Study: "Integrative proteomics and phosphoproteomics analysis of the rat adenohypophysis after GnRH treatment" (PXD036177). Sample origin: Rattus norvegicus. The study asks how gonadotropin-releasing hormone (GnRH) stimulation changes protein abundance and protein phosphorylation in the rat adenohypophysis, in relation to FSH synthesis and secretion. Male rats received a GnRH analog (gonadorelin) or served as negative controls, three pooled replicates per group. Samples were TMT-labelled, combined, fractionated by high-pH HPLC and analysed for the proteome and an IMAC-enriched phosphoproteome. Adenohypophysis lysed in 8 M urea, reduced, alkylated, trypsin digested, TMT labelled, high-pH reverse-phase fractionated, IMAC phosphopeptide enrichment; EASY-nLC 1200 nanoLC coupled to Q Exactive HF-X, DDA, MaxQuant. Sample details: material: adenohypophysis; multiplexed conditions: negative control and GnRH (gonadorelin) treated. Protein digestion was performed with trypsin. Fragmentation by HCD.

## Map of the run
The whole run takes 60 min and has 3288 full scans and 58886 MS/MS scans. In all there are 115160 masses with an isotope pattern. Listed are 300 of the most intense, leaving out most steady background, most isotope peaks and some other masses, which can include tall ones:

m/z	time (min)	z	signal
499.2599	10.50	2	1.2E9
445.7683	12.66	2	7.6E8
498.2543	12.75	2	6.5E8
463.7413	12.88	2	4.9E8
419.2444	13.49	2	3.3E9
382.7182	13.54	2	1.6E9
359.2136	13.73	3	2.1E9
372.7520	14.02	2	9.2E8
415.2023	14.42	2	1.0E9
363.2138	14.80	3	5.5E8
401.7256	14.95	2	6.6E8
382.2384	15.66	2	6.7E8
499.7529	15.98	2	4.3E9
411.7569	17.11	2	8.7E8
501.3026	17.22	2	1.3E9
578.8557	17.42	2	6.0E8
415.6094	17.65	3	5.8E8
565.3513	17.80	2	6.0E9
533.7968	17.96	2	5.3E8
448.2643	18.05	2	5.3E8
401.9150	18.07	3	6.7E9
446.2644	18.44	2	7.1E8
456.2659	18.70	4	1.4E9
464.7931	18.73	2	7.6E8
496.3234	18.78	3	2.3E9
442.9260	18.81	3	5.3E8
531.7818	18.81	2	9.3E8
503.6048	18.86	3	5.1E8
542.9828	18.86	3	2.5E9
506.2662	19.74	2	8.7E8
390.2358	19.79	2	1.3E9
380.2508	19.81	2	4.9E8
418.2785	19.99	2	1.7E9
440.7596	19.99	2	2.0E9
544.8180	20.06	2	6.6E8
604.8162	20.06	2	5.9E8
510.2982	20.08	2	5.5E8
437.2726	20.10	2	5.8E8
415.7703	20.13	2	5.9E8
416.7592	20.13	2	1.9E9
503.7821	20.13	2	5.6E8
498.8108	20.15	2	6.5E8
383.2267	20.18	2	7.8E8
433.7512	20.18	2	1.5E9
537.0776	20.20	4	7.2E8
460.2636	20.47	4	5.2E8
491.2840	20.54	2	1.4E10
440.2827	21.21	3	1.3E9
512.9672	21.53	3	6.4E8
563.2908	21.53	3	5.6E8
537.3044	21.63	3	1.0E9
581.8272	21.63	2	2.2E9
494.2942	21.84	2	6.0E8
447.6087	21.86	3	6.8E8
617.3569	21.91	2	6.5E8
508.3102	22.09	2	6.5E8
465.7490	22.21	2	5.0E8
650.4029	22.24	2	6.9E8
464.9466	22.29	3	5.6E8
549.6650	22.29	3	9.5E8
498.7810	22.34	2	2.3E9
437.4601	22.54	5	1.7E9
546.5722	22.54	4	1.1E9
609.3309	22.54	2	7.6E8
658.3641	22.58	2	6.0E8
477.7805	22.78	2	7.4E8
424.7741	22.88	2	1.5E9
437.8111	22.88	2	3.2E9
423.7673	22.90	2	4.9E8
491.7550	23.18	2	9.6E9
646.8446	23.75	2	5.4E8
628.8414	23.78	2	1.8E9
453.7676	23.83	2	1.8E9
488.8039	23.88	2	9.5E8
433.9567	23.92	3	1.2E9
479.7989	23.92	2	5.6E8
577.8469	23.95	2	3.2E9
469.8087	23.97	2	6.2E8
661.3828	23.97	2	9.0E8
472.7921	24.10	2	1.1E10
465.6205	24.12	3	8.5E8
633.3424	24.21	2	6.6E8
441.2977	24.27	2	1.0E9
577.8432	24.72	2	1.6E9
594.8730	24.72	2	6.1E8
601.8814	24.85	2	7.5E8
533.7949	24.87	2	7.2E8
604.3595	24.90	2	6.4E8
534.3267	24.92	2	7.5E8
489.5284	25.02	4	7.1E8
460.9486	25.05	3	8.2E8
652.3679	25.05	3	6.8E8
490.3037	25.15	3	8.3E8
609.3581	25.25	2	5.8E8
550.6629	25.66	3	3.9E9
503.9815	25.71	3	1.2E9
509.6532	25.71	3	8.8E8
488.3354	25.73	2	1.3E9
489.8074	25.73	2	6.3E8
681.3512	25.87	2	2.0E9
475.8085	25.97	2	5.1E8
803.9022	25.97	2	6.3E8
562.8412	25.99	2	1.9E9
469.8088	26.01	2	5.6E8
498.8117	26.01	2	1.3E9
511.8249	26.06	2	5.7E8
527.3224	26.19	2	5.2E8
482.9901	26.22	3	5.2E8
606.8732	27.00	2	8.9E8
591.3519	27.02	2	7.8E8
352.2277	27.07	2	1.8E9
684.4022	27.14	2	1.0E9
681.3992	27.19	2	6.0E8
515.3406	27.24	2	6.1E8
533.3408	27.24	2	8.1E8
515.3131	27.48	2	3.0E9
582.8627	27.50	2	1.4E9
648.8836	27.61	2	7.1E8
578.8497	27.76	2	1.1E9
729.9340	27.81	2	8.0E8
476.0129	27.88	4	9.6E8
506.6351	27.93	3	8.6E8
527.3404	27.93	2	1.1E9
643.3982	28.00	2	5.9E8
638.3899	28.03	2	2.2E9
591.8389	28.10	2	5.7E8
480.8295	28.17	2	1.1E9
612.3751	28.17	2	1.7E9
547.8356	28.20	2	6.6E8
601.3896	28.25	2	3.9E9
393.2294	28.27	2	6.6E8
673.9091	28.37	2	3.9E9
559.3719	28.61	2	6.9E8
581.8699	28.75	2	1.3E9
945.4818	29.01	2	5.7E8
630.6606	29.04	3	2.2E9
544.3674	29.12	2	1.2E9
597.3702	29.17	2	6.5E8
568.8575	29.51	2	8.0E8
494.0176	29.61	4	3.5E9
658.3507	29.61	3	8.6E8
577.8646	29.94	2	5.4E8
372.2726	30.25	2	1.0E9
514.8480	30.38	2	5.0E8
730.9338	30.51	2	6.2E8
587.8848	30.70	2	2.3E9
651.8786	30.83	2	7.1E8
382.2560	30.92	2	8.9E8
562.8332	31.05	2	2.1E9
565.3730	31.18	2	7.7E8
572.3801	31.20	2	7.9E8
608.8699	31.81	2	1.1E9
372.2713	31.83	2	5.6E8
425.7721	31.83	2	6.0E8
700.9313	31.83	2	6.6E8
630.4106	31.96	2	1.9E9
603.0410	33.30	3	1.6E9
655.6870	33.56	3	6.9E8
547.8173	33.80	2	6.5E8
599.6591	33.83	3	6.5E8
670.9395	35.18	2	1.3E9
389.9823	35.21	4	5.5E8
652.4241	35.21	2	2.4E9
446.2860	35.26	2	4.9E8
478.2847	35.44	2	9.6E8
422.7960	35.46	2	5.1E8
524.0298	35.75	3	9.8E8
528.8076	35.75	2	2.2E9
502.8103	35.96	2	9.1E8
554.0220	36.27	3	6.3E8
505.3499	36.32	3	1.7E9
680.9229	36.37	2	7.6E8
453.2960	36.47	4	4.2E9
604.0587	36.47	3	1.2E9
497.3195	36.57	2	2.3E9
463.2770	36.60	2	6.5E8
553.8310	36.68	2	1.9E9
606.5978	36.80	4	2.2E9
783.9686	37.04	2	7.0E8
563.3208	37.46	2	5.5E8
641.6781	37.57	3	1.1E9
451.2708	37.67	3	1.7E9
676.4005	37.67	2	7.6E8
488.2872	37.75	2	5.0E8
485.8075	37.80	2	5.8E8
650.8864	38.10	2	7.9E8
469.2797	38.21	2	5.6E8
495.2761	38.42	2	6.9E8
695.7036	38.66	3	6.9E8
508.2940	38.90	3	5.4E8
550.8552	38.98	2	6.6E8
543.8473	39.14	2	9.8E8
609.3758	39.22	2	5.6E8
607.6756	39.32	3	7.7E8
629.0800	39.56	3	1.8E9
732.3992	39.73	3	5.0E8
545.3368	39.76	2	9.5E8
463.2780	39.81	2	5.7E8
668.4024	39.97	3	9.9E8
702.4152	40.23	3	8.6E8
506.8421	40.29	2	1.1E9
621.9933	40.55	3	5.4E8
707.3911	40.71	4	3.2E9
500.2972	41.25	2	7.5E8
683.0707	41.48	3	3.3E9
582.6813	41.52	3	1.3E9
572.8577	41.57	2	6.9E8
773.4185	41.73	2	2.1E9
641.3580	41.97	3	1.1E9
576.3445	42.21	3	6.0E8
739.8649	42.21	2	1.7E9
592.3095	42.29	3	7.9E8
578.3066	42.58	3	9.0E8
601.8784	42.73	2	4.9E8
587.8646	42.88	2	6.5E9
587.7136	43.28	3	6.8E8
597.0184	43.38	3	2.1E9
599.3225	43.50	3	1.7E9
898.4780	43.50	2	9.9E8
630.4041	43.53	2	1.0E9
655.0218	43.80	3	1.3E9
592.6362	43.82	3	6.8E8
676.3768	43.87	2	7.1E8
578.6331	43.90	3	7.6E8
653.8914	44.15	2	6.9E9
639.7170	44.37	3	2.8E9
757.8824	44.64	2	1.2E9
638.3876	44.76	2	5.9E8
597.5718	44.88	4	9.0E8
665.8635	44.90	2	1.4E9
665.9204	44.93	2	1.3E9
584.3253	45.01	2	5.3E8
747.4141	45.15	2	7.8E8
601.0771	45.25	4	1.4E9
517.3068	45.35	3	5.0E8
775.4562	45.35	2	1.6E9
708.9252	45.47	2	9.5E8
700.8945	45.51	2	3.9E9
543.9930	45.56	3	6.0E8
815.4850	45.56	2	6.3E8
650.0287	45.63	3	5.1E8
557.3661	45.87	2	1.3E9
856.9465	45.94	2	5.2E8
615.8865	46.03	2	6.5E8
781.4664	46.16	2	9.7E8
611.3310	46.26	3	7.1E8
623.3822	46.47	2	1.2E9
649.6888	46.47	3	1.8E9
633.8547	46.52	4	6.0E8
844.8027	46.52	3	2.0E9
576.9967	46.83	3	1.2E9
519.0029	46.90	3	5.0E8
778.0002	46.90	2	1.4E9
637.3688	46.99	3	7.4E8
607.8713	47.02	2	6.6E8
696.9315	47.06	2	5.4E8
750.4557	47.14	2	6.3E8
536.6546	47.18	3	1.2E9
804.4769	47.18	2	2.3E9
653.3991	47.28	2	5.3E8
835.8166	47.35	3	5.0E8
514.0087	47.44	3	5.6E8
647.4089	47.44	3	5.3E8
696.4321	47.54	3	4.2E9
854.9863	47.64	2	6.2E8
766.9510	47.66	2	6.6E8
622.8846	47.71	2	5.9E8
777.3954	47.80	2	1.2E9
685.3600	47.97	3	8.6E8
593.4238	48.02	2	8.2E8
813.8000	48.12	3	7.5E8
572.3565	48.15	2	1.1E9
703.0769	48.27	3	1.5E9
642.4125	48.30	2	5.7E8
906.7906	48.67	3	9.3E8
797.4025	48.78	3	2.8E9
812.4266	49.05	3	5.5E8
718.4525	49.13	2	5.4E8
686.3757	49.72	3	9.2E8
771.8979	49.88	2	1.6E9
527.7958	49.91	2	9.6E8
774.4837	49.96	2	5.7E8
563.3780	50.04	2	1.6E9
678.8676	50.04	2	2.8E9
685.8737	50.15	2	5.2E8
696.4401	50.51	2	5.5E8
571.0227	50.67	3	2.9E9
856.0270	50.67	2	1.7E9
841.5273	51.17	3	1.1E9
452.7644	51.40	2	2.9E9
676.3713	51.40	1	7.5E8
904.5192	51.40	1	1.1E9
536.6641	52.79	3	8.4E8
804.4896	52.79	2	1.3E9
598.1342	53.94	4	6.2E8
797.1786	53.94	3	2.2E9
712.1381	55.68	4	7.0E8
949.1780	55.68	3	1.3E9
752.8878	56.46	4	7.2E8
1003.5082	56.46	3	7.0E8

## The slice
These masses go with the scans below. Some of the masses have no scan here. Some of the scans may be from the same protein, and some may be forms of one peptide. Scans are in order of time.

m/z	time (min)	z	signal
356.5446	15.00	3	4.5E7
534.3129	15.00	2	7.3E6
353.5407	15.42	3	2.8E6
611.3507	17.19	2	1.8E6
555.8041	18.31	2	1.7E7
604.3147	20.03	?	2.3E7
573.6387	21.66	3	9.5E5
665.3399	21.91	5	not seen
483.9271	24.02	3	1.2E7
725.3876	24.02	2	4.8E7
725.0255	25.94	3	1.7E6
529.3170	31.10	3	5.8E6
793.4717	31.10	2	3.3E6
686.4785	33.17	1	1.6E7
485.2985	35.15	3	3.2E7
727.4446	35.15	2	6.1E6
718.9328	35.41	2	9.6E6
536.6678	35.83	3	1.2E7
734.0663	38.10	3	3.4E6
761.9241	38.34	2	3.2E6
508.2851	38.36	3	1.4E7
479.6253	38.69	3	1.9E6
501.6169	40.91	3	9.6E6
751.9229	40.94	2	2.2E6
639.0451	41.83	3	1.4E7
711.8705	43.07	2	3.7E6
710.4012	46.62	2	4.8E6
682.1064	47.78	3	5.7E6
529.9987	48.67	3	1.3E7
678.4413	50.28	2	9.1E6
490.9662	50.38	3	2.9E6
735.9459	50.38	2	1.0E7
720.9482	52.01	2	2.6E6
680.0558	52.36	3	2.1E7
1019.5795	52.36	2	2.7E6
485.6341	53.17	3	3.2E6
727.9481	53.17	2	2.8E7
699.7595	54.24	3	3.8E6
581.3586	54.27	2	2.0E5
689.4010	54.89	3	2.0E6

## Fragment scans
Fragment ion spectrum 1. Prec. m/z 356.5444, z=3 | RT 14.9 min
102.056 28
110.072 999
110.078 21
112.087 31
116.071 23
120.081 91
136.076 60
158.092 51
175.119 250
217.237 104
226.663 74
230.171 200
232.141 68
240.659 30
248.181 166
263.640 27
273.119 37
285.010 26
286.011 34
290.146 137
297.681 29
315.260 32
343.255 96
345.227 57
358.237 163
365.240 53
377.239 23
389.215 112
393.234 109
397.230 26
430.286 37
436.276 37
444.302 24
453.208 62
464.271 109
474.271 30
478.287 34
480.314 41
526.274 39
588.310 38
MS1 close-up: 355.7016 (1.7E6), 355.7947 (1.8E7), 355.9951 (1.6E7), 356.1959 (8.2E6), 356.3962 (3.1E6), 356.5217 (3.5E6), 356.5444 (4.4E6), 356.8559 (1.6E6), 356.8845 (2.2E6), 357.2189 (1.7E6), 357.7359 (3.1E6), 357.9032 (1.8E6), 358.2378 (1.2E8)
Annotation:
y1: 175.12
y2: 232.14
y3: 345.23
y4: 474.27
y5: 588.31
b1: 343.26
b2: 480.31
b2++: 240.66
b3++: 297.68
y1-NH3: 158.09
a1: 315.26
immonium E: 102.06
immonium H: 110.07
immonium R-NH3: 112.09
tag ion: 230.17
Call: [TMT6plex]-LHNELGR (confident)
Source protein: Lanosterol synthase (Lss, P48450)

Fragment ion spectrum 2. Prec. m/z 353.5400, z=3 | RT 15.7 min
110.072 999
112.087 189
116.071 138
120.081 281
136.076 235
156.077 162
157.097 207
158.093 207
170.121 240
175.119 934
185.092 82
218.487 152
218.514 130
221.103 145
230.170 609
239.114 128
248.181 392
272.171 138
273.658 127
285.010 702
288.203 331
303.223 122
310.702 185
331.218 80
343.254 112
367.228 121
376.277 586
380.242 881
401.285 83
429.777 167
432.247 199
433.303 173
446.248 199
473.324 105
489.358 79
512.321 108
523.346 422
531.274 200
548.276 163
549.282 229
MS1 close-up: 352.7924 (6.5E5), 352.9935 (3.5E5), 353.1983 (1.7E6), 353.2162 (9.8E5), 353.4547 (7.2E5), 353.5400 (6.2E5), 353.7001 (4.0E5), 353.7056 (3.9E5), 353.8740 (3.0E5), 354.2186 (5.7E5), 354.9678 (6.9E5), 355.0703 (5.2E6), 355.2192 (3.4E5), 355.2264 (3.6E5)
Annotation: no ion series assigned
Call: not identified

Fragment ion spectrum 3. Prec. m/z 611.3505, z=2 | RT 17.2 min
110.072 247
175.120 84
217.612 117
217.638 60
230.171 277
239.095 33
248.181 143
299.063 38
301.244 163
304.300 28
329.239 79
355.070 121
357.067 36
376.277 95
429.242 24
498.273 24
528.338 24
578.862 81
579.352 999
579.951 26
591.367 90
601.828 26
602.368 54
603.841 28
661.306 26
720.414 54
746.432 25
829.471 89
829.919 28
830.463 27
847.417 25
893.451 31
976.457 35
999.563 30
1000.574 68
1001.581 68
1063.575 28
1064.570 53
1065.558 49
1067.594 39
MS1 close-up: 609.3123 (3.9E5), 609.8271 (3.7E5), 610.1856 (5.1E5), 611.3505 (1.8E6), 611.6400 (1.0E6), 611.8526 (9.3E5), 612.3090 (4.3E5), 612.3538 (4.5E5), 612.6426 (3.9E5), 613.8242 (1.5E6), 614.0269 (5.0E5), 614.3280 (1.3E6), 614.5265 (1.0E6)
Annotation:
y1: 376.28
y3: 602.37
y5: 746.43
y6: 893.45
b1: 329.24
a1: 301.24
precursor-CH4SO++: 579.35
tag ion: 230.17
Call: [TMT6plex]-VM[Oxidation]GSPEK[TMT6plex] (fairly confident)
Source protein: Vacuolar protein sorting 13 homolog C (Vps13c, A0A8I5ZMR7)

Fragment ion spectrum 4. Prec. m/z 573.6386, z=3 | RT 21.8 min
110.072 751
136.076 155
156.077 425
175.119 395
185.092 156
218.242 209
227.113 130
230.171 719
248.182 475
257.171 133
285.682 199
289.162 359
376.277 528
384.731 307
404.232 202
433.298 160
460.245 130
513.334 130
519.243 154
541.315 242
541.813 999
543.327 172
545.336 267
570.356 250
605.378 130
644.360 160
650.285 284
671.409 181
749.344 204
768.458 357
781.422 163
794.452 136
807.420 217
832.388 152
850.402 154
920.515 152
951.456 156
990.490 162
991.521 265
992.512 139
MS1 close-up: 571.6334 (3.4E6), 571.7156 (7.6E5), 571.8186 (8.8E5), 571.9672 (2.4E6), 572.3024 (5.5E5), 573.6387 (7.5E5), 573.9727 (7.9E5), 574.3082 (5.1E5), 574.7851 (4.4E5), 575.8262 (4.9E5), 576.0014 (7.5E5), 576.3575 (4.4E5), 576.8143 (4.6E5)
Annotation:
y1: 376.28
y2: 513.33
y2++: 257.17
y3: 570.36
y3++: 285.68
y4: 671.41
y5: 768.46
y5++: 384.73
b2: 519.24
b3: 650.29
b4: 749.34
b5: 850.40
b6: 951.46
b5-H2O: 832.39
immonium H: 110.07
tag ion: 230.17
Call: [TMT6plex]-EC[Carbamidomethyl]MVTTPTGHK[TMT6plex] (confident)
Source protein: Uracil phosphoribosyltransferase homolog (Uprt, A0A8I6G3Q5)

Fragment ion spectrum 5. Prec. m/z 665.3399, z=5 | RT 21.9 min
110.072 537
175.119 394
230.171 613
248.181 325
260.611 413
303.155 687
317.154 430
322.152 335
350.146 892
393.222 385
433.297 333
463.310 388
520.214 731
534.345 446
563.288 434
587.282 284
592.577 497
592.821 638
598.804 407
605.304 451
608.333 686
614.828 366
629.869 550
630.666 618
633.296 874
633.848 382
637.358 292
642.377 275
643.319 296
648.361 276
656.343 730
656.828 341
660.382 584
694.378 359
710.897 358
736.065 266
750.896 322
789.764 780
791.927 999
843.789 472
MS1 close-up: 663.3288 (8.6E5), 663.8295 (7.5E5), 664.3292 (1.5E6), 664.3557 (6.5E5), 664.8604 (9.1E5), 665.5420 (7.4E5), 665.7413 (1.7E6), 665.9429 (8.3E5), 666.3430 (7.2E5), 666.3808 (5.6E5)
Annotation: no ion series assigned
Call: unidentified

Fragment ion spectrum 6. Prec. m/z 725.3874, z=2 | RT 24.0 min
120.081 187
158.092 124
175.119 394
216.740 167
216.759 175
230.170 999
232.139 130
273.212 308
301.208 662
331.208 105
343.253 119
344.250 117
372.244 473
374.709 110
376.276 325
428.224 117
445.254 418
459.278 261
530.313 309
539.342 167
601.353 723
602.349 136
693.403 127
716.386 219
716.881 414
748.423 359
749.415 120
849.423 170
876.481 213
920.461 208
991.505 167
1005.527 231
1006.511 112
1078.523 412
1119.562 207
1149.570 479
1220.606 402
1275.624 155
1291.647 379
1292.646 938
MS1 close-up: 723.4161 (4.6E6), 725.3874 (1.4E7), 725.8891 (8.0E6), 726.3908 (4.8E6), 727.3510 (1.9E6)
Annotation:
y1: 175.12
y2: 232.14
y3: 331.21
y4: 445.25
y7: 849.42
y8: 920.46
y9: 991.51
y10: 1078.52
y11: 1149.57
b1: 301.21
b2: 372.24
b3: 459.28
b4: 530.31
b5: 601.35
b6: 748.42
b7: 876.48
b8: 1005.53
b9: 1119.56
y1-NH3: 158.09
y4-NH3: 428.22
a1: 273.21
a2: 344.25
precursor-H2O++: 716.39
precursor-NH3++: 716.88
immonium F: 120.08
tag ion: 230.17
Call: [TMT6plex]-AASAAFQENVGR (confident)
Source protein: Tubulin-specific chaperone D (rCG_35584, A6HLP7)

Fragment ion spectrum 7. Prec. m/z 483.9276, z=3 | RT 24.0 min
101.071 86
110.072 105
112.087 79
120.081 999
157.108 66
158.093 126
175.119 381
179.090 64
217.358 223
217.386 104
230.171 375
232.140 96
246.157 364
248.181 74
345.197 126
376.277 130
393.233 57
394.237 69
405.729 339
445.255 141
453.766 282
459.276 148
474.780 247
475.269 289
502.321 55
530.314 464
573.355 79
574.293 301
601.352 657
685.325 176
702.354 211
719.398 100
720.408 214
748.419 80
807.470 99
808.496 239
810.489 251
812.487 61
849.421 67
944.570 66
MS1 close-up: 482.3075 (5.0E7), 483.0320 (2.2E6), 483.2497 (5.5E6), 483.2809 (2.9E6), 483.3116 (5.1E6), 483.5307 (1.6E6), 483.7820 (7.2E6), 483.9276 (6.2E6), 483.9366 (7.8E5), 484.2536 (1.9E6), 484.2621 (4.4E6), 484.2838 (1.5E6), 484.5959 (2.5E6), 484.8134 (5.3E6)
The same neutral mass as scan 6, in a different charge state and at about the same time. Recurring here: scan 6's b3, b4, b5, b6, y1, y2, y4 and y7.
Annotation:
y1: 175.12
y2: 232.14
y4: 445.26
y5: 574.29
y6: 702.35
y7: 849.42
b3: 459.28
b4: 530.31
b5: 601.35
b6: 748.42
y1-H2O: 157.11
y1-NH3: 158.09
y6-NH3: 685.33
a4: 502.32
a5: 573.36
immonium Q: 101.07
immonium R-NH3: 112.09
immonium F: 120.08
tag ion: 230.17
Call: [TMT6plex]-AASAAFQENVGR (confident)
Source protein: Tubulin-specific chaperone D (rCG_35584, A6HLP7)

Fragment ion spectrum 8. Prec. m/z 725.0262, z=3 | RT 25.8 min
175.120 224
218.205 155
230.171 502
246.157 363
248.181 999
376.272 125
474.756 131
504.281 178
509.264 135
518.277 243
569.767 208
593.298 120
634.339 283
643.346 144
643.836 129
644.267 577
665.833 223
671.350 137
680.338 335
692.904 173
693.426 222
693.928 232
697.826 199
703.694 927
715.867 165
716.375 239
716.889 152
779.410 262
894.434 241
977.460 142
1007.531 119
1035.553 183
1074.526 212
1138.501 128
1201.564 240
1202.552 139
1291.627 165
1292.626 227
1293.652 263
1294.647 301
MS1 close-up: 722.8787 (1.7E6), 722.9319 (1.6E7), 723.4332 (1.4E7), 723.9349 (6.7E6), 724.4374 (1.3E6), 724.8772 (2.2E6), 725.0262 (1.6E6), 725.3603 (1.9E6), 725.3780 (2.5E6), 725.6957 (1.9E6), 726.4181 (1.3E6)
Annotation:
y1: 175.12
y2: 246.16
y5: 593.30
y6: 680.34
y7: 779.41
y8: 894.43
y10: 1138.50
y10++: 569.77
b6++: 474.76
b7: 1035.55
b7++: 518.28
b10++: 697.83
y10-CH4SO: 1074.53
b7-H2O++: 509.26
precursor-CH4SO+++: 703.69
tag ion: 230.17
Call: [TMT6plex]-RVTC[Carbamidomethyl]TTSPM[Oxidation]DVSFAEAR (confident)
Source protein: Tubulin-specific chaperone D (rCG_35584, A6HLP7)

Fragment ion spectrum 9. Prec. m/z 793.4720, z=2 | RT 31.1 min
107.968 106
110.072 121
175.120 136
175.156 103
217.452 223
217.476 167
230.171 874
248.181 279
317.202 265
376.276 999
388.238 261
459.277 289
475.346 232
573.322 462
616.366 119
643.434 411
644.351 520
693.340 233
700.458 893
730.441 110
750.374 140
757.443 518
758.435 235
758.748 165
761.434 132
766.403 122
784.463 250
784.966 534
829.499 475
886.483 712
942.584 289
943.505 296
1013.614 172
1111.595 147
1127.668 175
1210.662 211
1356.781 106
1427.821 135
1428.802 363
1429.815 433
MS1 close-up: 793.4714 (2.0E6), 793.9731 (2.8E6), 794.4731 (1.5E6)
Annotation:
y1: 376.28
y2: 475.35
y4: 643.43
y5: 700.46
y6: 829.50
y7: 942.58
y8: 1013.61
y9: 1127.67
b1: 317.20
b2: 388.24
b3: 459.28
b4: 573.32
b5: 644.35
b6: 757.44
b7: 886.48
b8: 943.51
b10: 1111.60
b11: 1210.66
a5: 616.37
precursor-H2O++: 784.46
tag ion: 230.17
Call: [TMT6plex]-SAANALEGPAVK[TMT6plex] (confident)
Source protein: Remodeling and spacing factor 1 (Rsf1, D3ZGQ8)

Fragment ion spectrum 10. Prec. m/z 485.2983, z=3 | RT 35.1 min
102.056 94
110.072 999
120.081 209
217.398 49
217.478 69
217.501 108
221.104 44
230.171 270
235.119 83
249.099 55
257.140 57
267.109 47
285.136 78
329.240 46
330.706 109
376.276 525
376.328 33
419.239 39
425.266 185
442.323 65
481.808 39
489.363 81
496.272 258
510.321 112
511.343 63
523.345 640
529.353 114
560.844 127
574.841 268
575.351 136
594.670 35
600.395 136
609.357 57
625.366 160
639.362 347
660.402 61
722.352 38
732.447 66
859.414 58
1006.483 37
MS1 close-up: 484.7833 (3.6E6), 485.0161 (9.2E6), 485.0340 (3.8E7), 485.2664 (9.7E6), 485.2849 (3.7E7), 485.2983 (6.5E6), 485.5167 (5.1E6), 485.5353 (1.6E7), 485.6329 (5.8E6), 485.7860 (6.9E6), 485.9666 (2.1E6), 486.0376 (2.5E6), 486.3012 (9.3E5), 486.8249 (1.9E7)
Annotation:
y1: 376.28
y2: 489.36
y4: 732.45
b2: 496.27
b3: 609.36
b5++: 419.24
y3-NH3: 600.40
immonium E: 102.06
immonium H: 110.07
tag ion: 230.17
Call: [TMT6plex]-EHILDQLK[TMT6plex] (confident)
Source protein: Vacuolar protein sorting 13 homolog C (Vps13c, A0A8I5ZMR7)

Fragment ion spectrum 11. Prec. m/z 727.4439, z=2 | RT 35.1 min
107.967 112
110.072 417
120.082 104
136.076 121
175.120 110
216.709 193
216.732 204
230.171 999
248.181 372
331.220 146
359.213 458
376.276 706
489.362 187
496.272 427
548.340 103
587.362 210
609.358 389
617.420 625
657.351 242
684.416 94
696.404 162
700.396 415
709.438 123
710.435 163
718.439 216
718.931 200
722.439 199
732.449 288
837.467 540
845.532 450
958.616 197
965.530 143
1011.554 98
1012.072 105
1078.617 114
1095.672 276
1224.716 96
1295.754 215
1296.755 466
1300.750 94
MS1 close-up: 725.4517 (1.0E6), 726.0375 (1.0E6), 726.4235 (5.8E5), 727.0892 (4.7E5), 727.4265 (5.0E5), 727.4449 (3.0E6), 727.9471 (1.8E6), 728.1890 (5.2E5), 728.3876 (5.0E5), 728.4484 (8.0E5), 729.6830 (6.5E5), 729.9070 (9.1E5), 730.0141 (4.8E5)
Same neutral mass as scan 10, at another charge and at about the same time. Shared peaks include that scan's b2, b3, y1, y2 and y4.
Annotation:
y1: 376.28
y2: 489.36
y3: 617.42
y4: 732.45
y5: 845.53
y6: 958.62
y7: 1095.67
y7++: 548.34
b1: 359.21
b2: 496.27
b3: 609.36
b4: 722.44
b5: 837.47
b6: 965.53
b7: 1078.62
a1: 331.22
precursor-H2O++: 718.44
precursor-NH3++: 718.93
immonium H: 110.07
tag ion: 230.17
Call: [TMT6plex]-EHILDQLK[TMT6plex] (confident)
Source protein: Vacuolar protein sorting 13 homolog C (Vps13c, A0A8I5ZMR7)

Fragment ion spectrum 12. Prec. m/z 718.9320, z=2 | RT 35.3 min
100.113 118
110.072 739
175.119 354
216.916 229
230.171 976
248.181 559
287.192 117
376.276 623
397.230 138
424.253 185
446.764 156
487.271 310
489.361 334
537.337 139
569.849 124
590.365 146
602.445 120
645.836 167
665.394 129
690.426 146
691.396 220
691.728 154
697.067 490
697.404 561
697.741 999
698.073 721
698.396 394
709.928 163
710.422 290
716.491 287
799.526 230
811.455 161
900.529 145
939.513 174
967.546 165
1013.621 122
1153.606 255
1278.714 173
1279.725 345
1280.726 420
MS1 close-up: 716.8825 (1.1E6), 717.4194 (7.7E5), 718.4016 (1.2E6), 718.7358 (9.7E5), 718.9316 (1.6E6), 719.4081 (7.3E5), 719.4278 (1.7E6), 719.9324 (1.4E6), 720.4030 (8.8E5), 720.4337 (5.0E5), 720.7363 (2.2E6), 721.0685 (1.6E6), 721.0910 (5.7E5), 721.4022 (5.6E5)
Annotation:
y1: 175.12
y8: 900.53
y9: 1013.62
b1: 287.19
b2: 424.25
b3: 537.34
b4: 665.39
b5++: 397.23
b6++: 446.76
precursor-H2O++: 709.93
precursor-NH3++: 710.42
immonium H: 110.07
tag ion: 230.17
Call: [TMT6plex]-GHLQQVLSGLR (confident)
Source protein: Tubulin-specific chaperone D (rCG_35584, A6HLP7)
Likely also present: [TMT6plex]-QEPNLQVDHM[Oxidation]NLLK[TMT6plex], 3+, precursor 718.40. Ions: y1 376.28, b2 487.27, y2 489.36, y3 602.45, y4 716.49, b5 811.46, b6 939.51, b8 1153.61

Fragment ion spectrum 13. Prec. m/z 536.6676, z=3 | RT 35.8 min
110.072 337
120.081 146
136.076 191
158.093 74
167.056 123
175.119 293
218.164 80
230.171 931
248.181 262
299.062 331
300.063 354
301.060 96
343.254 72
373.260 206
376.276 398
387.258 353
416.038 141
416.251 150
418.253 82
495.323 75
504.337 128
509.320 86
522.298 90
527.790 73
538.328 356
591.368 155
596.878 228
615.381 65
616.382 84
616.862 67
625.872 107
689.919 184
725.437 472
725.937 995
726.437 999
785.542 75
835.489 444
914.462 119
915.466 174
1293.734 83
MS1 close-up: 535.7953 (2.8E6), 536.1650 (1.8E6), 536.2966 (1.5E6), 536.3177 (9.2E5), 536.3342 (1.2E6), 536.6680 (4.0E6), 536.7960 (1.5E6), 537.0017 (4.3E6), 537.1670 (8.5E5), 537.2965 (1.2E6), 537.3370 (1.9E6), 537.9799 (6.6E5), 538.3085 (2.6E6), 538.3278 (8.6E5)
Annotation:
y1: 376.28
y2: 504.34
y3: 591.37
y5: 835.49
y5++: 418.25
y6++: 596.88
b1: 416.25
b2++: 387.26
b4++: 509.32
b6++: 616.86
immonium F: 120.08
tag ion: 230.17
Call: [TMT6plex]-WK[TMT6plex]PFSQK[TMT6plex] (confident)
Source protein: Vacuolar protein sorting 13 homolog C (Vps13c, A0A8I5ZMR7)

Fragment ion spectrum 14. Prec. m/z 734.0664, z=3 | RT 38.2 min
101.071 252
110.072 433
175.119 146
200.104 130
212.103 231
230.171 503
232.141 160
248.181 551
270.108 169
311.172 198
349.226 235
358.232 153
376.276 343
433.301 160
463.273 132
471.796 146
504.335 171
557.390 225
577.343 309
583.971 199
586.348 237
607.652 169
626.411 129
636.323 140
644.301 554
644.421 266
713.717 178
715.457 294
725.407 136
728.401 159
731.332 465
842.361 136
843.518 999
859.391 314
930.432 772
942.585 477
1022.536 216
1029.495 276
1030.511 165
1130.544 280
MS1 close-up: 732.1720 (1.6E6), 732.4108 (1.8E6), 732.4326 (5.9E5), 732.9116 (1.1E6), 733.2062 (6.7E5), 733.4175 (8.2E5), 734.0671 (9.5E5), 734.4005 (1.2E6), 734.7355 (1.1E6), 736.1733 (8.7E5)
Annotation:
y1: 175.12
y2: 232.14
y6: 644.30
y7: 731.33
y8: 859.39
y9: 930.43
y10: 1029.50
y11: 1130.54
b3: 557.39
b4: 644.42
b5: 715.46
b6: 843.52
b7: 942.59
y8-NH3: 842.36
b4-H2O: 626.41
int(AQ): 200.10
immonium Q: 101.07
tag ion: 230.17
Call: [TMT6plex]-TILSAQVQTVAQSPGEEGR (confident)
Source protein: tRNA pseudouridine(38/39) synthase (Pus3, A6JYL0)

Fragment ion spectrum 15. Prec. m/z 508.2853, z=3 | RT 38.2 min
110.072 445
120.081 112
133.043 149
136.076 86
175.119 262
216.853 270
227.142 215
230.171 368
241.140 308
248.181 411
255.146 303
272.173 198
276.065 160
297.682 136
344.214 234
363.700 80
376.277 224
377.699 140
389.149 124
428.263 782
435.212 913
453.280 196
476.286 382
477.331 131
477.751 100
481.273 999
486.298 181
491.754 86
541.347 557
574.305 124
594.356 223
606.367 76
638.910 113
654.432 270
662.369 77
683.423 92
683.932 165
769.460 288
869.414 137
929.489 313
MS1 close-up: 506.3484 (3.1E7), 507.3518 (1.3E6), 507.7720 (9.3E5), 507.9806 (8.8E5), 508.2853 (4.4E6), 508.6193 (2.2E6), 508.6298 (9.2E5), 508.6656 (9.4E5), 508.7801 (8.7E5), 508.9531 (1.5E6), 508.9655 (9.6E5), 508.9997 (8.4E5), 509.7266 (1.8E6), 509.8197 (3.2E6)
Annotation:
y1: 175.12
y2: 272.17
y4: 428.26
y5: 541.35
y6: 654.43
y7: 769.46
y8: 929.49
b1: 344.21
b2: 481.27
b2++: 241.14
b3: 594.36
b3++: 297.68
b4++: 377.70
b5: 869.41
b5++: 435.21
b6++: 491.75
y2-NH3: 255.15
a2: 453.28
int(C[Carbamidomethyl]D): 276.07
int(LC[Carbamidomethyl]D): 389.15
immonium H: 110.07
immonium C(cam): 133.04
tag ion: 230.17
Call: [TMT6plex]-NHLC[Carbamidomethyl]DLLGVPR (confident)
Source protein: Tubulin-specific chaperone D (rCG_35584, A6HLP7)

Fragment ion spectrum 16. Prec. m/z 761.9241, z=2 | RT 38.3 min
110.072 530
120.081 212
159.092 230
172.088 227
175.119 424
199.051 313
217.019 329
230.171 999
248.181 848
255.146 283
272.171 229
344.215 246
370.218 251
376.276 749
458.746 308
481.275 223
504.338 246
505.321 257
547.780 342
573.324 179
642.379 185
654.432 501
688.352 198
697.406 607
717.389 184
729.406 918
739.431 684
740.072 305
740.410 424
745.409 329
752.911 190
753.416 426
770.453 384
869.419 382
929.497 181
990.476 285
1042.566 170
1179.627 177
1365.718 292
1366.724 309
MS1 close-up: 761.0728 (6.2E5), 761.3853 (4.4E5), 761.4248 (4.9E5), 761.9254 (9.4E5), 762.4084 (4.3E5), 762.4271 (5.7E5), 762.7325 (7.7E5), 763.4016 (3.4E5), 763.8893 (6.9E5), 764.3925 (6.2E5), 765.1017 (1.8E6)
Same neutral mass as scan 15, at another charge and at about the same time. The peaks in common include that scan's b1, b2, b5, y1, y2, y6 and y8.
Annotation:
y1: 175.12
y2: 272.17
y6: 654.43
y8: 929.50
y9: 1042.57
y10: 1179.63
b1: 344.22
b2: 481.28
b5: 869.42
y2-NH3: 255.15
precursor-H2O++: 752.91
precursor-NH3++: 753.42
immonium H: 110.07
tag ion: 230.17
Call: [TMT6plex]-NHLC[Carbamidomethyl]DLLGVPR (confident)
Source protein: Tubulin-specific chaperone D (rCG_35584, A6HLP7)

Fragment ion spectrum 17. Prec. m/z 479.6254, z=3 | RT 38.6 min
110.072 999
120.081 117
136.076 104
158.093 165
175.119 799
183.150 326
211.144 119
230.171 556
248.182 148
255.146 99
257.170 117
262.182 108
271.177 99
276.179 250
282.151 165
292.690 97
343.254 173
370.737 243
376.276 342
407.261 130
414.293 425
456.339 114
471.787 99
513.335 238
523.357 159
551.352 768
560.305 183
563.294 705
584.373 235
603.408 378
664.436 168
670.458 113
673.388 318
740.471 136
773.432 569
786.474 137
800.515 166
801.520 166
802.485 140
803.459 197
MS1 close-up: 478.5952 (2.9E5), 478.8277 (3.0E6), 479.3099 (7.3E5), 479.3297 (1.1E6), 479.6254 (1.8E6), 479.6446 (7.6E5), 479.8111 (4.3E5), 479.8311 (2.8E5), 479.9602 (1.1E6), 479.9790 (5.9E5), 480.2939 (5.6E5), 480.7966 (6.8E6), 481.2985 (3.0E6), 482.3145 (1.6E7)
Annotation:
y1: 175.12
y5: 563.29
y5++: 282.15
y7: 773.43
b1: 343.25
b2: 414.29
b3: 551.35
b3++: 276.18
b4: 664.44
y1-NH3: 158.09
a3: 523.36
int(IP-CO): 183.15
int(IP): 211.14
immonium H: 110.07
immonium Y: 136.08
tag ion: 230.17
Call: [TMT6plex]-IAHIPLPAGYR (confident)
Source protein: Lanosterol synthase (Lss, P48450)

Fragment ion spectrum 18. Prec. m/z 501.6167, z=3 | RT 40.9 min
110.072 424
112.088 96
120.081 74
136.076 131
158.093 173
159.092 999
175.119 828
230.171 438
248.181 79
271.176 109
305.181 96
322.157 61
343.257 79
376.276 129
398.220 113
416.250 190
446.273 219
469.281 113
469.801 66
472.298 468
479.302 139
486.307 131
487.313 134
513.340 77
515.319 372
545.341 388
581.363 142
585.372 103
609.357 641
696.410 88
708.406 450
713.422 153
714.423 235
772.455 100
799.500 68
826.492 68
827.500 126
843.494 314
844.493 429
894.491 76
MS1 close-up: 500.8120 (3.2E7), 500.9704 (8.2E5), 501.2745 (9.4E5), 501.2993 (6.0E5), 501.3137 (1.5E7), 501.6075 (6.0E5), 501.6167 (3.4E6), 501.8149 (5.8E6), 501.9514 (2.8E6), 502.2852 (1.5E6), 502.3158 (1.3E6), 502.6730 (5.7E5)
Annotation:
y1: 175.12
y4: 446.27
y5: 545.34
y6: 708.41
y7: 894.49
b1: 343.26
b2: 472.30
b3: 609.36
b3++: 305.18
b4++: 398.22
y1-NH3: 158.09
y2-NH3: 271.18
a3: 581.36
immonium H: 110.07
immonium R-NH3: 112.09
immonium Y: 136.08
immonium W: 159.09
tag ion: 230.17
Call: [TMT6plex]-LEHWYVTGLR (confident)
Source protein: Vacuolar protein sorting 13 homolog C (Vps13c, A0A8I5ZMR7)

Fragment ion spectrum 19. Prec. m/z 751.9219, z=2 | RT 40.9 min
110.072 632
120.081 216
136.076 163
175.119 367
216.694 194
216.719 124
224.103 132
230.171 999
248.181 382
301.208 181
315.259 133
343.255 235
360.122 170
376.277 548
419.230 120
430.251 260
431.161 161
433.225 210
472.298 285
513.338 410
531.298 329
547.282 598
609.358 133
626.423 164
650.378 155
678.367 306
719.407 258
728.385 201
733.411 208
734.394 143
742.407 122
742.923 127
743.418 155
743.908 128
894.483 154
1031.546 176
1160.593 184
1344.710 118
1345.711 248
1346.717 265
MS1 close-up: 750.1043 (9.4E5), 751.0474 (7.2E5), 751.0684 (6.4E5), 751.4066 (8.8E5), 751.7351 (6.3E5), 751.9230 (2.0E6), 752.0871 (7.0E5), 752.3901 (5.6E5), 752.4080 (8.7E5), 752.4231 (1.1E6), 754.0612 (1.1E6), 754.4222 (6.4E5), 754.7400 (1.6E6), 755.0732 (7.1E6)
Same neutral mass as scan 18, in a different charge state and at about the same time. Shared peaks include scan 18's b1, b2, b3, y1 and y7.
Annotation:
y1: 175.12
y7: 894.48
y8: 1031.55
y9: 1160.59
b1: 343.26
b2: 472.30
b3: 609.36
a1: 315.26
precursor-H2O++: 742.92
immonium H: 110.07
immonium Y: 136.08
tag ion: 230.17
precursor-H2O++ 13C: 743.42
Call: [TMT6plex]-LEHWYVTGLR (fairly confident)
Source protein: Vacuolar protein sorting 13 homolog C (Vps13c, A0A8I5ZMR7)

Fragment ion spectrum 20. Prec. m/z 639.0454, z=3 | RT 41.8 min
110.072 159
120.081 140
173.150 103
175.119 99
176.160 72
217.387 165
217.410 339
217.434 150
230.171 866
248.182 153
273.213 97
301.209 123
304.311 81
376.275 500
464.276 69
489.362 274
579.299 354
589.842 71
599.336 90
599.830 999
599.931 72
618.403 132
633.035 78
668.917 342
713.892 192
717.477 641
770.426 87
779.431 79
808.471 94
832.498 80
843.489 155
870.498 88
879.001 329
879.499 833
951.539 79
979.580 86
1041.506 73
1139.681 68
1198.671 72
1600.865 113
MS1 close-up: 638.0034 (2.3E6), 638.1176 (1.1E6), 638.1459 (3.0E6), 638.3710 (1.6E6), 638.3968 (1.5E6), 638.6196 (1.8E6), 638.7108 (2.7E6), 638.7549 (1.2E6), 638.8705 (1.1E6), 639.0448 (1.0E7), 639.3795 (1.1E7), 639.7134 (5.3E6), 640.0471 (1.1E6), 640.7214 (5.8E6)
Annotation:
y1: 376.28
y2: 489.36
y3: 618.40
y4: 717.48
y5: 832.50
y6: 979.58
y7++: 668.92
b1: 301.21
b2: 464.28
b3: 579.30
b6: 1198.67
b6++: 599.83
b8++: 713.89
b9++: 770.43
a1: 273.21
precursor-H2O+++: 633.04
immonium F: 120.08
tag ion: 230.17
Call: [TMT6plex]-AYDK[TMT6plex]FDVEIK[TMT6plex] (confident)
Source protein: Vacuolar protein sorting 13 homolog C (Vps13c, A0A8I5ZMR7)

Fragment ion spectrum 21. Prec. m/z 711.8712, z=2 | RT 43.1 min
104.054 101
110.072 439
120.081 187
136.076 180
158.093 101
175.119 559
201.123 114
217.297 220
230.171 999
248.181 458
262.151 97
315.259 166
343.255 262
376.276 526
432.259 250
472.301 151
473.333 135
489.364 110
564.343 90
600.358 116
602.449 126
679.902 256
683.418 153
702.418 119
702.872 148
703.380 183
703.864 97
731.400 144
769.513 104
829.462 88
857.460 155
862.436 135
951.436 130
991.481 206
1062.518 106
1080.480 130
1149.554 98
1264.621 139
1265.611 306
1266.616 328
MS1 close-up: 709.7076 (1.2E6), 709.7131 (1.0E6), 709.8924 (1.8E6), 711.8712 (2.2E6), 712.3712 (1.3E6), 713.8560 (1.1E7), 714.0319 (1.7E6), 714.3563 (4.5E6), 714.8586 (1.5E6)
Annotation:
y1: 175.12
y4: 432.26
y8: 951.44
y9: 1080.48
b1: 343.26
b2: 472.30
b3: 600.36
b4: 731.40
b5: 862.44
b6: 991.48
b7: 1062.52
b8: 1149.55
y1-NH3: 158.09
a1: 315.26
precursor-H2O++: 702.87
immonium M: 104.05
tag ion: 230.17
precursor-H2O++ 13C: 703.38
Call: [TMT6plex]-LEQMMEASVR (confident)
Source protein: Vacuolar protein sorting 13 homolog C (Vps13c, A0A8I5ZMR7)

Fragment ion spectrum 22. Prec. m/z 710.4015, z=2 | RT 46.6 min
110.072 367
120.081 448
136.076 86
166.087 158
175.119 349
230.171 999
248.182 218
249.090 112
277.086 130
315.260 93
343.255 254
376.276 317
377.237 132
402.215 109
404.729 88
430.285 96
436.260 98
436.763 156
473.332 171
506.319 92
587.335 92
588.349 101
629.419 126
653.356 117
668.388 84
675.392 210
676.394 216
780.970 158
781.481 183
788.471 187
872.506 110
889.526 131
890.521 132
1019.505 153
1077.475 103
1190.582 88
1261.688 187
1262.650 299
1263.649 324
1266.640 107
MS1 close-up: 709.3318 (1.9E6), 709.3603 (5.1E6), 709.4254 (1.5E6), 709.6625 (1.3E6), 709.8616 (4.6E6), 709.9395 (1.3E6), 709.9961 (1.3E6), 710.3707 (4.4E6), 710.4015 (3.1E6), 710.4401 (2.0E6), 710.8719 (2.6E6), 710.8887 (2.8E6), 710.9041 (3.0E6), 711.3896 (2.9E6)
Annotation:
y1: 376.28
y3: 668.39
b1: 377.24
b3: 653.36
immonium F: 120.08
immonium Y: 136.08
tag ion: 230.17
Call: [TMT6plex]-FFEVYEK[TMT6plex] (fairly confident)
Source protein: non-specific serine/threonine protein kinase (Nek1, D3ZB99)

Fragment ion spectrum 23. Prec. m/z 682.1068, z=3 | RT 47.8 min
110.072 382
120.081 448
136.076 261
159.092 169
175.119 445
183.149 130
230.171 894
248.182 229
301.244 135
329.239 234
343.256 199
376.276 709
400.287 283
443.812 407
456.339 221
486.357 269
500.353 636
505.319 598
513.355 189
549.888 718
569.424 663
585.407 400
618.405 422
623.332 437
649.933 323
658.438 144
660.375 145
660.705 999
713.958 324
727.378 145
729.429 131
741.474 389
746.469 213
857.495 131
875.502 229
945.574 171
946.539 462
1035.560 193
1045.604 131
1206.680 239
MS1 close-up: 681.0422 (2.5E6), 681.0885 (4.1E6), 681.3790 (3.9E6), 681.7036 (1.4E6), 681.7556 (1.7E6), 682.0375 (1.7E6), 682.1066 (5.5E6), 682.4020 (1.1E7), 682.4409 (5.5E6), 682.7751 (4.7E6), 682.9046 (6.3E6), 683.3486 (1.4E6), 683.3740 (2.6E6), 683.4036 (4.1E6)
Annotation:
y1: 376.28
y2: 505.32
y3: 618.41
y4: 746.47
y5: 875.50
y6: 946.54
y7: 1045.60
b4++: 443.81
b5++: 500.35
b6++: 549.89
b7++: 585.41
b8++: 649.93
b9++: 713.96
y5-H2O: 857.50
tag ion: 230.17
Call: [TMT6plex]-K[TMT6plex]LVSIVAEQLEK[TMT6plex] (confident)
Source protein: UDP-N-acetylglucosamine--peptide N-acetylglucosaminyltransferase 110 kDa subunit (Ogt, P56558)

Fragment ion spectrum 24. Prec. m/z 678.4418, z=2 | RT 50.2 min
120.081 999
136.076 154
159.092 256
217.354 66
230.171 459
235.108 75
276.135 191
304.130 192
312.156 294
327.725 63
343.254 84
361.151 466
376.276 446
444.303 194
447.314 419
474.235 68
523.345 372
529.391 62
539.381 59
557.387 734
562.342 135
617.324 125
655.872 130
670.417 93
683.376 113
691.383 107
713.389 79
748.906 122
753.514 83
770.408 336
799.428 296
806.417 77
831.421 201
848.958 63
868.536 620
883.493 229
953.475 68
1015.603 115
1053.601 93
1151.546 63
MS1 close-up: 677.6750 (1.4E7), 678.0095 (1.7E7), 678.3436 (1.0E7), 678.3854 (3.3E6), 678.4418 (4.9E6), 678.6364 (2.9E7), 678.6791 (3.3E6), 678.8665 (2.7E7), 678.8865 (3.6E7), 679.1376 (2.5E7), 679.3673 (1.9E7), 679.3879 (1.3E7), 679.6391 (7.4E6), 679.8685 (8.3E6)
Annotation:
y1: 376.28
immonium F: 120.08
immonium Y: 136.08
tag ion: 230.17
Call: [TMT6plex]-FLYIITK[TMT6plex] (tentative); [TMT6plex]-FLYLLTK[TMT6plex] (doubtful)
These differ only by I and L, which have the same mass.
Source protein: Tubulin-specific chaperone D (rCG_35584, A6HLP7), if the peptide is right

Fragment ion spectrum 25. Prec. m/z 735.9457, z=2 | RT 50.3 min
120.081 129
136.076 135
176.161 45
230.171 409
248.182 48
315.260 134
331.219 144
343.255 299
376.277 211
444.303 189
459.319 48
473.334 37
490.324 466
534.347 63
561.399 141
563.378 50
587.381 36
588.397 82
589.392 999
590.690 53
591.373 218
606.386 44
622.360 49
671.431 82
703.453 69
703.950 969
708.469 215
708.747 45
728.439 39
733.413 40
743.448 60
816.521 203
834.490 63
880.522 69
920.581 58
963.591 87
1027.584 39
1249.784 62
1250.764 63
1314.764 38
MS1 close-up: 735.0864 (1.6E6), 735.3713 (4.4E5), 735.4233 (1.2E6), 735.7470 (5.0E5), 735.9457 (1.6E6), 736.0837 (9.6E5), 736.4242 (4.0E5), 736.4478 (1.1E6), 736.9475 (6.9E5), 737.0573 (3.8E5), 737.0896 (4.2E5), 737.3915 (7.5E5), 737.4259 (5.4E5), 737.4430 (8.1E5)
Annotation:
y1: 376.28
y5: 880.52
y6: 1027.58
b1: 331.22
b2: 444.30
b3: 591.37
y3-CH4SO: 606.39
y5-CH4SO: 816.52
y6-CH4SO: 963.59
a3: 563.38
precursor-CH4SO++: 703.95
immonium F: 120.08
tag ion: 230.17
Call: [TMT6plex]-TIFPLFM[Oxidation]K[TMT6plex] (confident)
Source protein: Beta-catenin-like protein 1 (Ctnnbl1, Q4V8K2)

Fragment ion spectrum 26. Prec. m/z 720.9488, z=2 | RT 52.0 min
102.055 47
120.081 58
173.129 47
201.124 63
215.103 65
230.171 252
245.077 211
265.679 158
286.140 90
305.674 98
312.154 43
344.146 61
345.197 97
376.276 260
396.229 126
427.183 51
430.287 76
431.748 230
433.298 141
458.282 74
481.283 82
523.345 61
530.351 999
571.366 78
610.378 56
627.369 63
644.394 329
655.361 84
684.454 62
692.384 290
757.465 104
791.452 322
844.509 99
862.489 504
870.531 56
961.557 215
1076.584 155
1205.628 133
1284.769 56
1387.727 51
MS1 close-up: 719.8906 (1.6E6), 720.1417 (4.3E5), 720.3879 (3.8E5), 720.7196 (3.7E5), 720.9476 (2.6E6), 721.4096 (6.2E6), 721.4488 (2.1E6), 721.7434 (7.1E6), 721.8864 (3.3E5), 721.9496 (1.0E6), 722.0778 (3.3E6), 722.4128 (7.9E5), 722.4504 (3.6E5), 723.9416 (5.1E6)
Annotation:
y1: 376.28
y2: 523.35
y3: 610.38
y5: 870.53
b1: 345.20
b2: 458.28
b3: 571.37
b4: 684.45
a2: 430.29
immonium F: 120.08
tag ion: 230.17
Call: [TMT6plex]-DIILFSFK[TMT6plex] (fairly confident)
Source protein: Vacuolar protein sorting 13 homolog C (Vps13c, A0A8I5ZMR7)
Likely also present: [TMT6plex]-TVFDVAVDELSLNPGK[TMT6plex], 3+, precursor 721.41. Ions: y2 433.30, y3 530.35, y4 644.39, b4 692.38, b5 791.45, y6 844.51, b6 862.49, b7 961.56, b8 1076.58, b9 1205.63

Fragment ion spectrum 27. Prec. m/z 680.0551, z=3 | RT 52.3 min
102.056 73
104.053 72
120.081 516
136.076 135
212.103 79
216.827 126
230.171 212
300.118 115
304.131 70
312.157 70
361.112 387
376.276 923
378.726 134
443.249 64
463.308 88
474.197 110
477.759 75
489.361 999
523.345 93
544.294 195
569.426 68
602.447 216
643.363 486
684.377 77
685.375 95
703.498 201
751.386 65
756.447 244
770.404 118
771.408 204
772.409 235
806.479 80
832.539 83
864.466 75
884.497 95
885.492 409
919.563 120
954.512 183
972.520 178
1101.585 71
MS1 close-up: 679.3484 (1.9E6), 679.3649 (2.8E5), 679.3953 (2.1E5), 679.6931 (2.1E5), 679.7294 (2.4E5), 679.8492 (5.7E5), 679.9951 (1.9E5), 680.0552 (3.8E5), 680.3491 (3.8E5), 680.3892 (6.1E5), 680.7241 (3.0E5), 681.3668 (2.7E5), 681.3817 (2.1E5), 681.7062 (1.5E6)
Annotation:
y1: 376.28
y2: 489.36
y3: 602.45
y4: 703.50
y5: 832.54
y6: 919.56
b3: 544.29
b4: 643.36
b5: 756.45
b6: 885.49
b7: 972.52
b7-H2O: 954.51
b8-H2O: 1101.59
immonium E: 102.06
immonium F: 120.08
tag ion: 230.17
Call: [TMT6plex]-DAQVLESFSETLLK[TMT6plex] (confident)
Source protein: Tubulin-specific chaperone D (rCG_35584, A6HLP7)

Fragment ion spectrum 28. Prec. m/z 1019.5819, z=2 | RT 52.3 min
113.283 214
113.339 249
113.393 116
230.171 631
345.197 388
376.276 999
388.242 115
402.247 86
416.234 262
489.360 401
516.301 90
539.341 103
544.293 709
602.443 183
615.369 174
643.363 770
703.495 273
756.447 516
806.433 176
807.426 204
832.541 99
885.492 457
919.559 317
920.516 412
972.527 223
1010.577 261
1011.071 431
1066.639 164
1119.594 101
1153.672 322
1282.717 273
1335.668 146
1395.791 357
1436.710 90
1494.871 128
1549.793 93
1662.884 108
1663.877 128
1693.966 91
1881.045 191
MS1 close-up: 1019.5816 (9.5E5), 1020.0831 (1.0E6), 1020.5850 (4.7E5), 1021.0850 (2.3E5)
The same neutral mass as scan 27, at another charge and at about the same time. The peaks in common include that scan's b6, b7, y1, y2, y3, y4, y5 and y6.
Annotation:
y1: 376.28
y2: 489.36
y3: 602.44
y4: 703.50
y5: 832.54
y6: 919.56
y7: 1066.64
y8: 1153.67
y9: 1282.72
y10: 1395.79
y11: 1494.87
y13: 1693.97
b1: 345.20
b2: 416.23
b3: 544.29
b4: 643.36
b5: 756.45
b6: 885.49
b7: 972.53
b8: 1119.59
b10: 1335.67
b11: 1436.71
b12: 1549.79
b13: 1662.88
a2: 388.24
a3: 516.30
a4: 615.37
precursor-H2O++: 1010.58
precursor-NH3++: 1011.07
tag ion: 230.17
b13 13C: 1663.88
Call: [TMT6plex]-DAQVLESFSETLLK[TMT6plex] (confident)
Source protein: Tubulin-specific chaperone D (rCG_35584, A6HLP7)

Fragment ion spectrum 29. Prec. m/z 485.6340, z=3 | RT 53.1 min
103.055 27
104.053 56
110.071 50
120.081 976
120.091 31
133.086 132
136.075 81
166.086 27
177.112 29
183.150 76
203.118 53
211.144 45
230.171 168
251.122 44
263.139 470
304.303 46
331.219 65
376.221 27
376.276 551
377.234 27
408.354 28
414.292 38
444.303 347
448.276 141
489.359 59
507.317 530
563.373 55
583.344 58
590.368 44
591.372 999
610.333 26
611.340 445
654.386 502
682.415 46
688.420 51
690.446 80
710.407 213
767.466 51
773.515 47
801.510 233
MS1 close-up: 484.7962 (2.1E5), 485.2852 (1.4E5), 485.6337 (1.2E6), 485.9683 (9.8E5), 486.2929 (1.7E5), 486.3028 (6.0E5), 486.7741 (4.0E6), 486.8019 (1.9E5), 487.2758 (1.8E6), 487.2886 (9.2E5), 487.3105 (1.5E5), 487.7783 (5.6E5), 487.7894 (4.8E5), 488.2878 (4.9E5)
Compared with scan 25, this peptide measures about 16.00 Da lighter. The peaks in common include that scan's b1, b2, b3 and y1.
Annotation:
y1: 376.28
y2: 507.32
y3: 654.39
y4: 767.47
b1: 331.22
b2: 444.30
b3: 591.37
b4: 688.42
b5: 801.51
a3: 563.37
a5: 773.52
int(PL-CO): 183.15
int(PL): 211.14
immonium M: 104.05
immonium F: 120.08
tag ion: 230.17
Call: [TMT6plex]-TIFPLFMK[TMT6plex] (confident)
Source protein: Beta-catenin-like protein 1 (Ctnnbl1, Q4V8K2)

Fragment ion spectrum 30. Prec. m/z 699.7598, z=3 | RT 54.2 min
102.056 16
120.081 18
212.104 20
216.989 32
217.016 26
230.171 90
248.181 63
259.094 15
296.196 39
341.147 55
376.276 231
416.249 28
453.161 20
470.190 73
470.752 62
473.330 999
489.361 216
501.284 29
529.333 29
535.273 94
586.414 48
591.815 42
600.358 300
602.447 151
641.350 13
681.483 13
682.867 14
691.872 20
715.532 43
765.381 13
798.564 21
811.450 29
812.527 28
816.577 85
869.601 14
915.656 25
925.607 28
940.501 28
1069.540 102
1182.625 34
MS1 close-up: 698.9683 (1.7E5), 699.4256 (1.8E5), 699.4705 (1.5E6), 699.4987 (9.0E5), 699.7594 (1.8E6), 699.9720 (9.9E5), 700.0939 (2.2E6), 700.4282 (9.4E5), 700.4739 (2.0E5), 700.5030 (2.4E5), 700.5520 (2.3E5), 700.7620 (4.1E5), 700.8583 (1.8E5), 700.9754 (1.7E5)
Annotation:
y1: 376.28
y2: 489.36
y3: 602.45
y4: 715.53
y5: 816.58
y6: 915.66
b3: 501.28
b4: 600.36
b6: 811.45
b7: 940.50
b8: 1069.54
b9: 1182.63
y5-H2O: 798.56
int(PN): 212.10
int(EE): 259.09
int(PNE): 341.15
int(PNEE): 470.19
immonium E: 102.06
tag ion: 230.17
Call: [TMT6plex]-AAEVPNEELVTLLLK[TMT6plex] (confident)
Source protein: Vacuolar protein sorting 13 homolog C (Vps13c, A0A8I5ZMR7)
Likely also present: [TMT6plex]-WLAVLLPK[TMT6plex], 2+, precursor 699.47. Ions: y2 473.33, b2 529.33, y3 586.41, b5 812.53, y6 869.60, b6 925.61

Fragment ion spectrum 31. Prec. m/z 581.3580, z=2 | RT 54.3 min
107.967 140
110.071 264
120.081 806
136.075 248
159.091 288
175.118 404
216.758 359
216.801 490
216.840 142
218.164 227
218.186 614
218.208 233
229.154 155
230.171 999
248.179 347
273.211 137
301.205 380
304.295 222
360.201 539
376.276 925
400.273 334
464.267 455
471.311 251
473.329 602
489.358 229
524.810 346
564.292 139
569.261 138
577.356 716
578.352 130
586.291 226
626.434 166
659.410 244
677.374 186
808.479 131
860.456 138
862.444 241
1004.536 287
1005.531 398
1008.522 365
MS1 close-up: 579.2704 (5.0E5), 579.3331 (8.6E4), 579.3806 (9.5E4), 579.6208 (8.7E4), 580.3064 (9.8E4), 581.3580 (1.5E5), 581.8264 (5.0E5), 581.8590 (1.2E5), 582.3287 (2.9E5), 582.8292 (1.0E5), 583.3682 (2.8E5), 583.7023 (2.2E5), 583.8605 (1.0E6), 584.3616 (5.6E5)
Annotation: no ion series assigned
Call: unknown

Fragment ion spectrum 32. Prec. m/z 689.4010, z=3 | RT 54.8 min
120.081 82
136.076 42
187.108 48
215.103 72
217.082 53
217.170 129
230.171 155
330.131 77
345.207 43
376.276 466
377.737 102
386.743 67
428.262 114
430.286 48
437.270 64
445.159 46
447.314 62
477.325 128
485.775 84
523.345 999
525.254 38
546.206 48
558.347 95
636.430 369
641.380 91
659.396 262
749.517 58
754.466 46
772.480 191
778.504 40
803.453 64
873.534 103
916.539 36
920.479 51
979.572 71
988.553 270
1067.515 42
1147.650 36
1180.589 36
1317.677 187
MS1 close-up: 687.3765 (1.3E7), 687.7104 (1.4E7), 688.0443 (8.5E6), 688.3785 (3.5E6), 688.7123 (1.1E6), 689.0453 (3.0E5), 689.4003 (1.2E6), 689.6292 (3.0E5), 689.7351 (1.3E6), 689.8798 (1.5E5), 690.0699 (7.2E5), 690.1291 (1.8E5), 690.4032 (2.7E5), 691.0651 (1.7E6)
Annotation:
y1: 376.28
y2: 523.35
y3: 636.43
y4: 749.52
y6: 979.57
b2: 430.29
b4: 558.35
b5: 659.40
b6: 772.48
b7: 873.53
b8: 988.55
b11: 1317.68
b5-H2O: 641.38
b6-H2O: 754.47
int(DV-CO): 187.11
int(DV): 215.10
int(TD): 217.08
int(DVD): 330.13
int(DVDD): 445.16
immonium F: 120.08
tag ion: 230.17
Call: [TMT6plex]-SIGATLTDVDDLIFK[TMT6plex] (confident)
Source protein: Vacuolar protein sorting 13 homolog C (Vps13c, A0A8I5ZMR7)

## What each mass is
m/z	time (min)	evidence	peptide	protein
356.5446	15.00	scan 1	[TMT6plex]-LHNELGR	Lss
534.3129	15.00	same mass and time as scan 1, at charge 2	[TMT6plex]-LHNELGR	Lss
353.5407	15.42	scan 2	unlabelled	-
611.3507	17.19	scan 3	[TMT6plex]-VM[Oxidation]GSPEK[TMT6plex]	Vps13c
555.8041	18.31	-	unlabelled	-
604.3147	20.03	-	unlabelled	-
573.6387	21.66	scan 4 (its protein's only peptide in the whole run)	[TMT6plex]-EC[Carbamidomethyl]MVTTPTGHK[TMT6plex]	Uprt (rests on one peptide)
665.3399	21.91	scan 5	unlabelled	-
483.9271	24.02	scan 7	[TMT6plex]-AASAAFQENVGR	Tubulin-specific chaperone D (A6HLP7)
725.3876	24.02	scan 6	[TMT6plex]-AASAAFQENVGR	Tubulin-specific chaperone D (A6HLP7)
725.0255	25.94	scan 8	[TMT6plex]-RVTC[Carbamidomethyl]TTSPM[Oxidation]DVSFAEAR	Tubulin-specific chaperone D (A6HLP7)
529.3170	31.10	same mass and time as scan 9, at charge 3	[TMT6plex]-SAANALEGPAVK[TMT6plex]	Rsf1
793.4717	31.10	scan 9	[TMT6plex]-SAANALEGPAVK[TMT6plex]	Rsf1
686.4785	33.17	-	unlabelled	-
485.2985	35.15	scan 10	[TMT6plex]-EHILDQLK[TMT6plex]	Vps13c
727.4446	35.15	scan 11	[TMT6plex]-EHILDQLK[TMT6plex]	Vps13c
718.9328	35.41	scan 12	[TMT6plex]-GHLQQVLSGLR	Tubulin-specific chaperone D (A6HLP7)
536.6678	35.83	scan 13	[TMT6plex]-WK[TMT6plex]PFSQK[TMT6plex]	Vps13c
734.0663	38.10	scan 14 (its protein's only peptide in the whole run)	[TMT6plex]-TILSAQVQTVAQSPGEEGR	Pus3 (rests on one peptide)
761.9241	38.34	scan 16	[TMT6plex]-NHLC[Carbamidomethyl]DLLGVPR	Tubulin-specific chaperone D (A6HLP7)
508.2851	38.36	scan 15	[TMT6plex]-NHLC[Carbamidomethyl]DLLGVPR	Tubulin-specific chaperone D (A6HLP7)
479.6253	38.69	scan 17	[TMT6plex]-IAHIPLPAGYR	Lss
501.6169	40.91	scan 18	[TMT6plex]-LEHWYVTGLR	Vps13c
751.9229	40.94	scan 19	[TMT6plex]-LEHWYVTGLR	Vps13c
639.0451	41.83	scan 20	[TMT6plex]-AYDK[TMT6plex]FDVEIK[TMT6plex]	Vps13c
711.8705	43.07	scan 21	[TMT6plex]-LEQMMEASVR	Vps13c
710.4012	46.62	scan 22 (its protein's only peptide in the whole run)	[TMT6plex]-FFEVYEK[TMT6plex]	Nek1 (rests on one peptide)
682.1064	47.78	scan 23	[TMT6plex]-K[TMT6plex]LVSIVAEQLEK[TMT6plex]	Ogt
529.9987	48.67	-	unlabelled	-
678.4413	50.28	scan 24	[TMT6plex]-FLYIITK[TMT6plex] (only a guess)	Tubulin-specific chaperone D (A6HLP7), if the peptide is right
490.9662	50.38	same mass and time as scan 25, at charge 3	[TMT6plex]-TIFPLFM[Oxidation]K[TMT6plex]	Ctnnbl1
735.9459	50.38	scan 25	[TMT6plex]-TIFPLFM[Oxidation]K[TMT6plex]	Ctnnbl1
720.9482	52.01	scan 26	[TMT6plex]-DIILFSFK[TMT6plex]	Vps13c
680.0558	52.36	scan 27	[TMT6plex]-DAQVLESFSETLLK[TMT6plex]	Tubulin-specific chaperone D (A6HLP7)
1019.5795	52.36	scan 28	[TMT6plex]-DAQVLESFSETLLK[TMT6plex]	Tubulin-specific chaperone D (A6HLP7)
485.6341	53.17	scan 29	[TMT6plex]-TIFPLFMK[TMT6plex]	Ctnnbl1
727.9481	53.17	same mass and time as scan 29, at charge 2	[TMT6plex]-TIFPLFMK[TMT6plex]	Ctnnbl1
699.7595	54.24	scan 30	[TMT6plex]-AAEVPNEELVTLLLK[TMT6plex]	Vps13c
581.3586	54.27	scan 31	unlabelled	-
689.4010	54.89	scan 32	[TMT6plex]-SIGATLTDVDDLIFK[TMT6plex]	Vps13c

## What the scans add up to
- Scans 1 and 17: 2 peptides of Lanosterol synthase (Lss, P48450). These scans cover residues 27-33 and 115-125 of its 733 residues.
- Scans 3, 10, 11, 13, 18, 19, 20, 21, 26, 30 and 32: 9 peptides of Vacuolar protein sorting 13 homolog C (Vps13c, A0A8I5ZMR7). These scans cover residues 249-256, 555-564, 721-730, 876-890, 2115-2124, 2416-2422, 2771-2778, 3099-3105 and 3339-3353 of its 3718 residues.
- Scans 6, 7, 8, 12, 15, 16, 27 and 28: 5 peptides of Tubulin-specific chaperone D (rCG_35584, A6HLP7). These scans cover residues 511-522, 766-793, 994-1007 and 1151-1161 of its 1172 residues. Scan 24 may belong here too.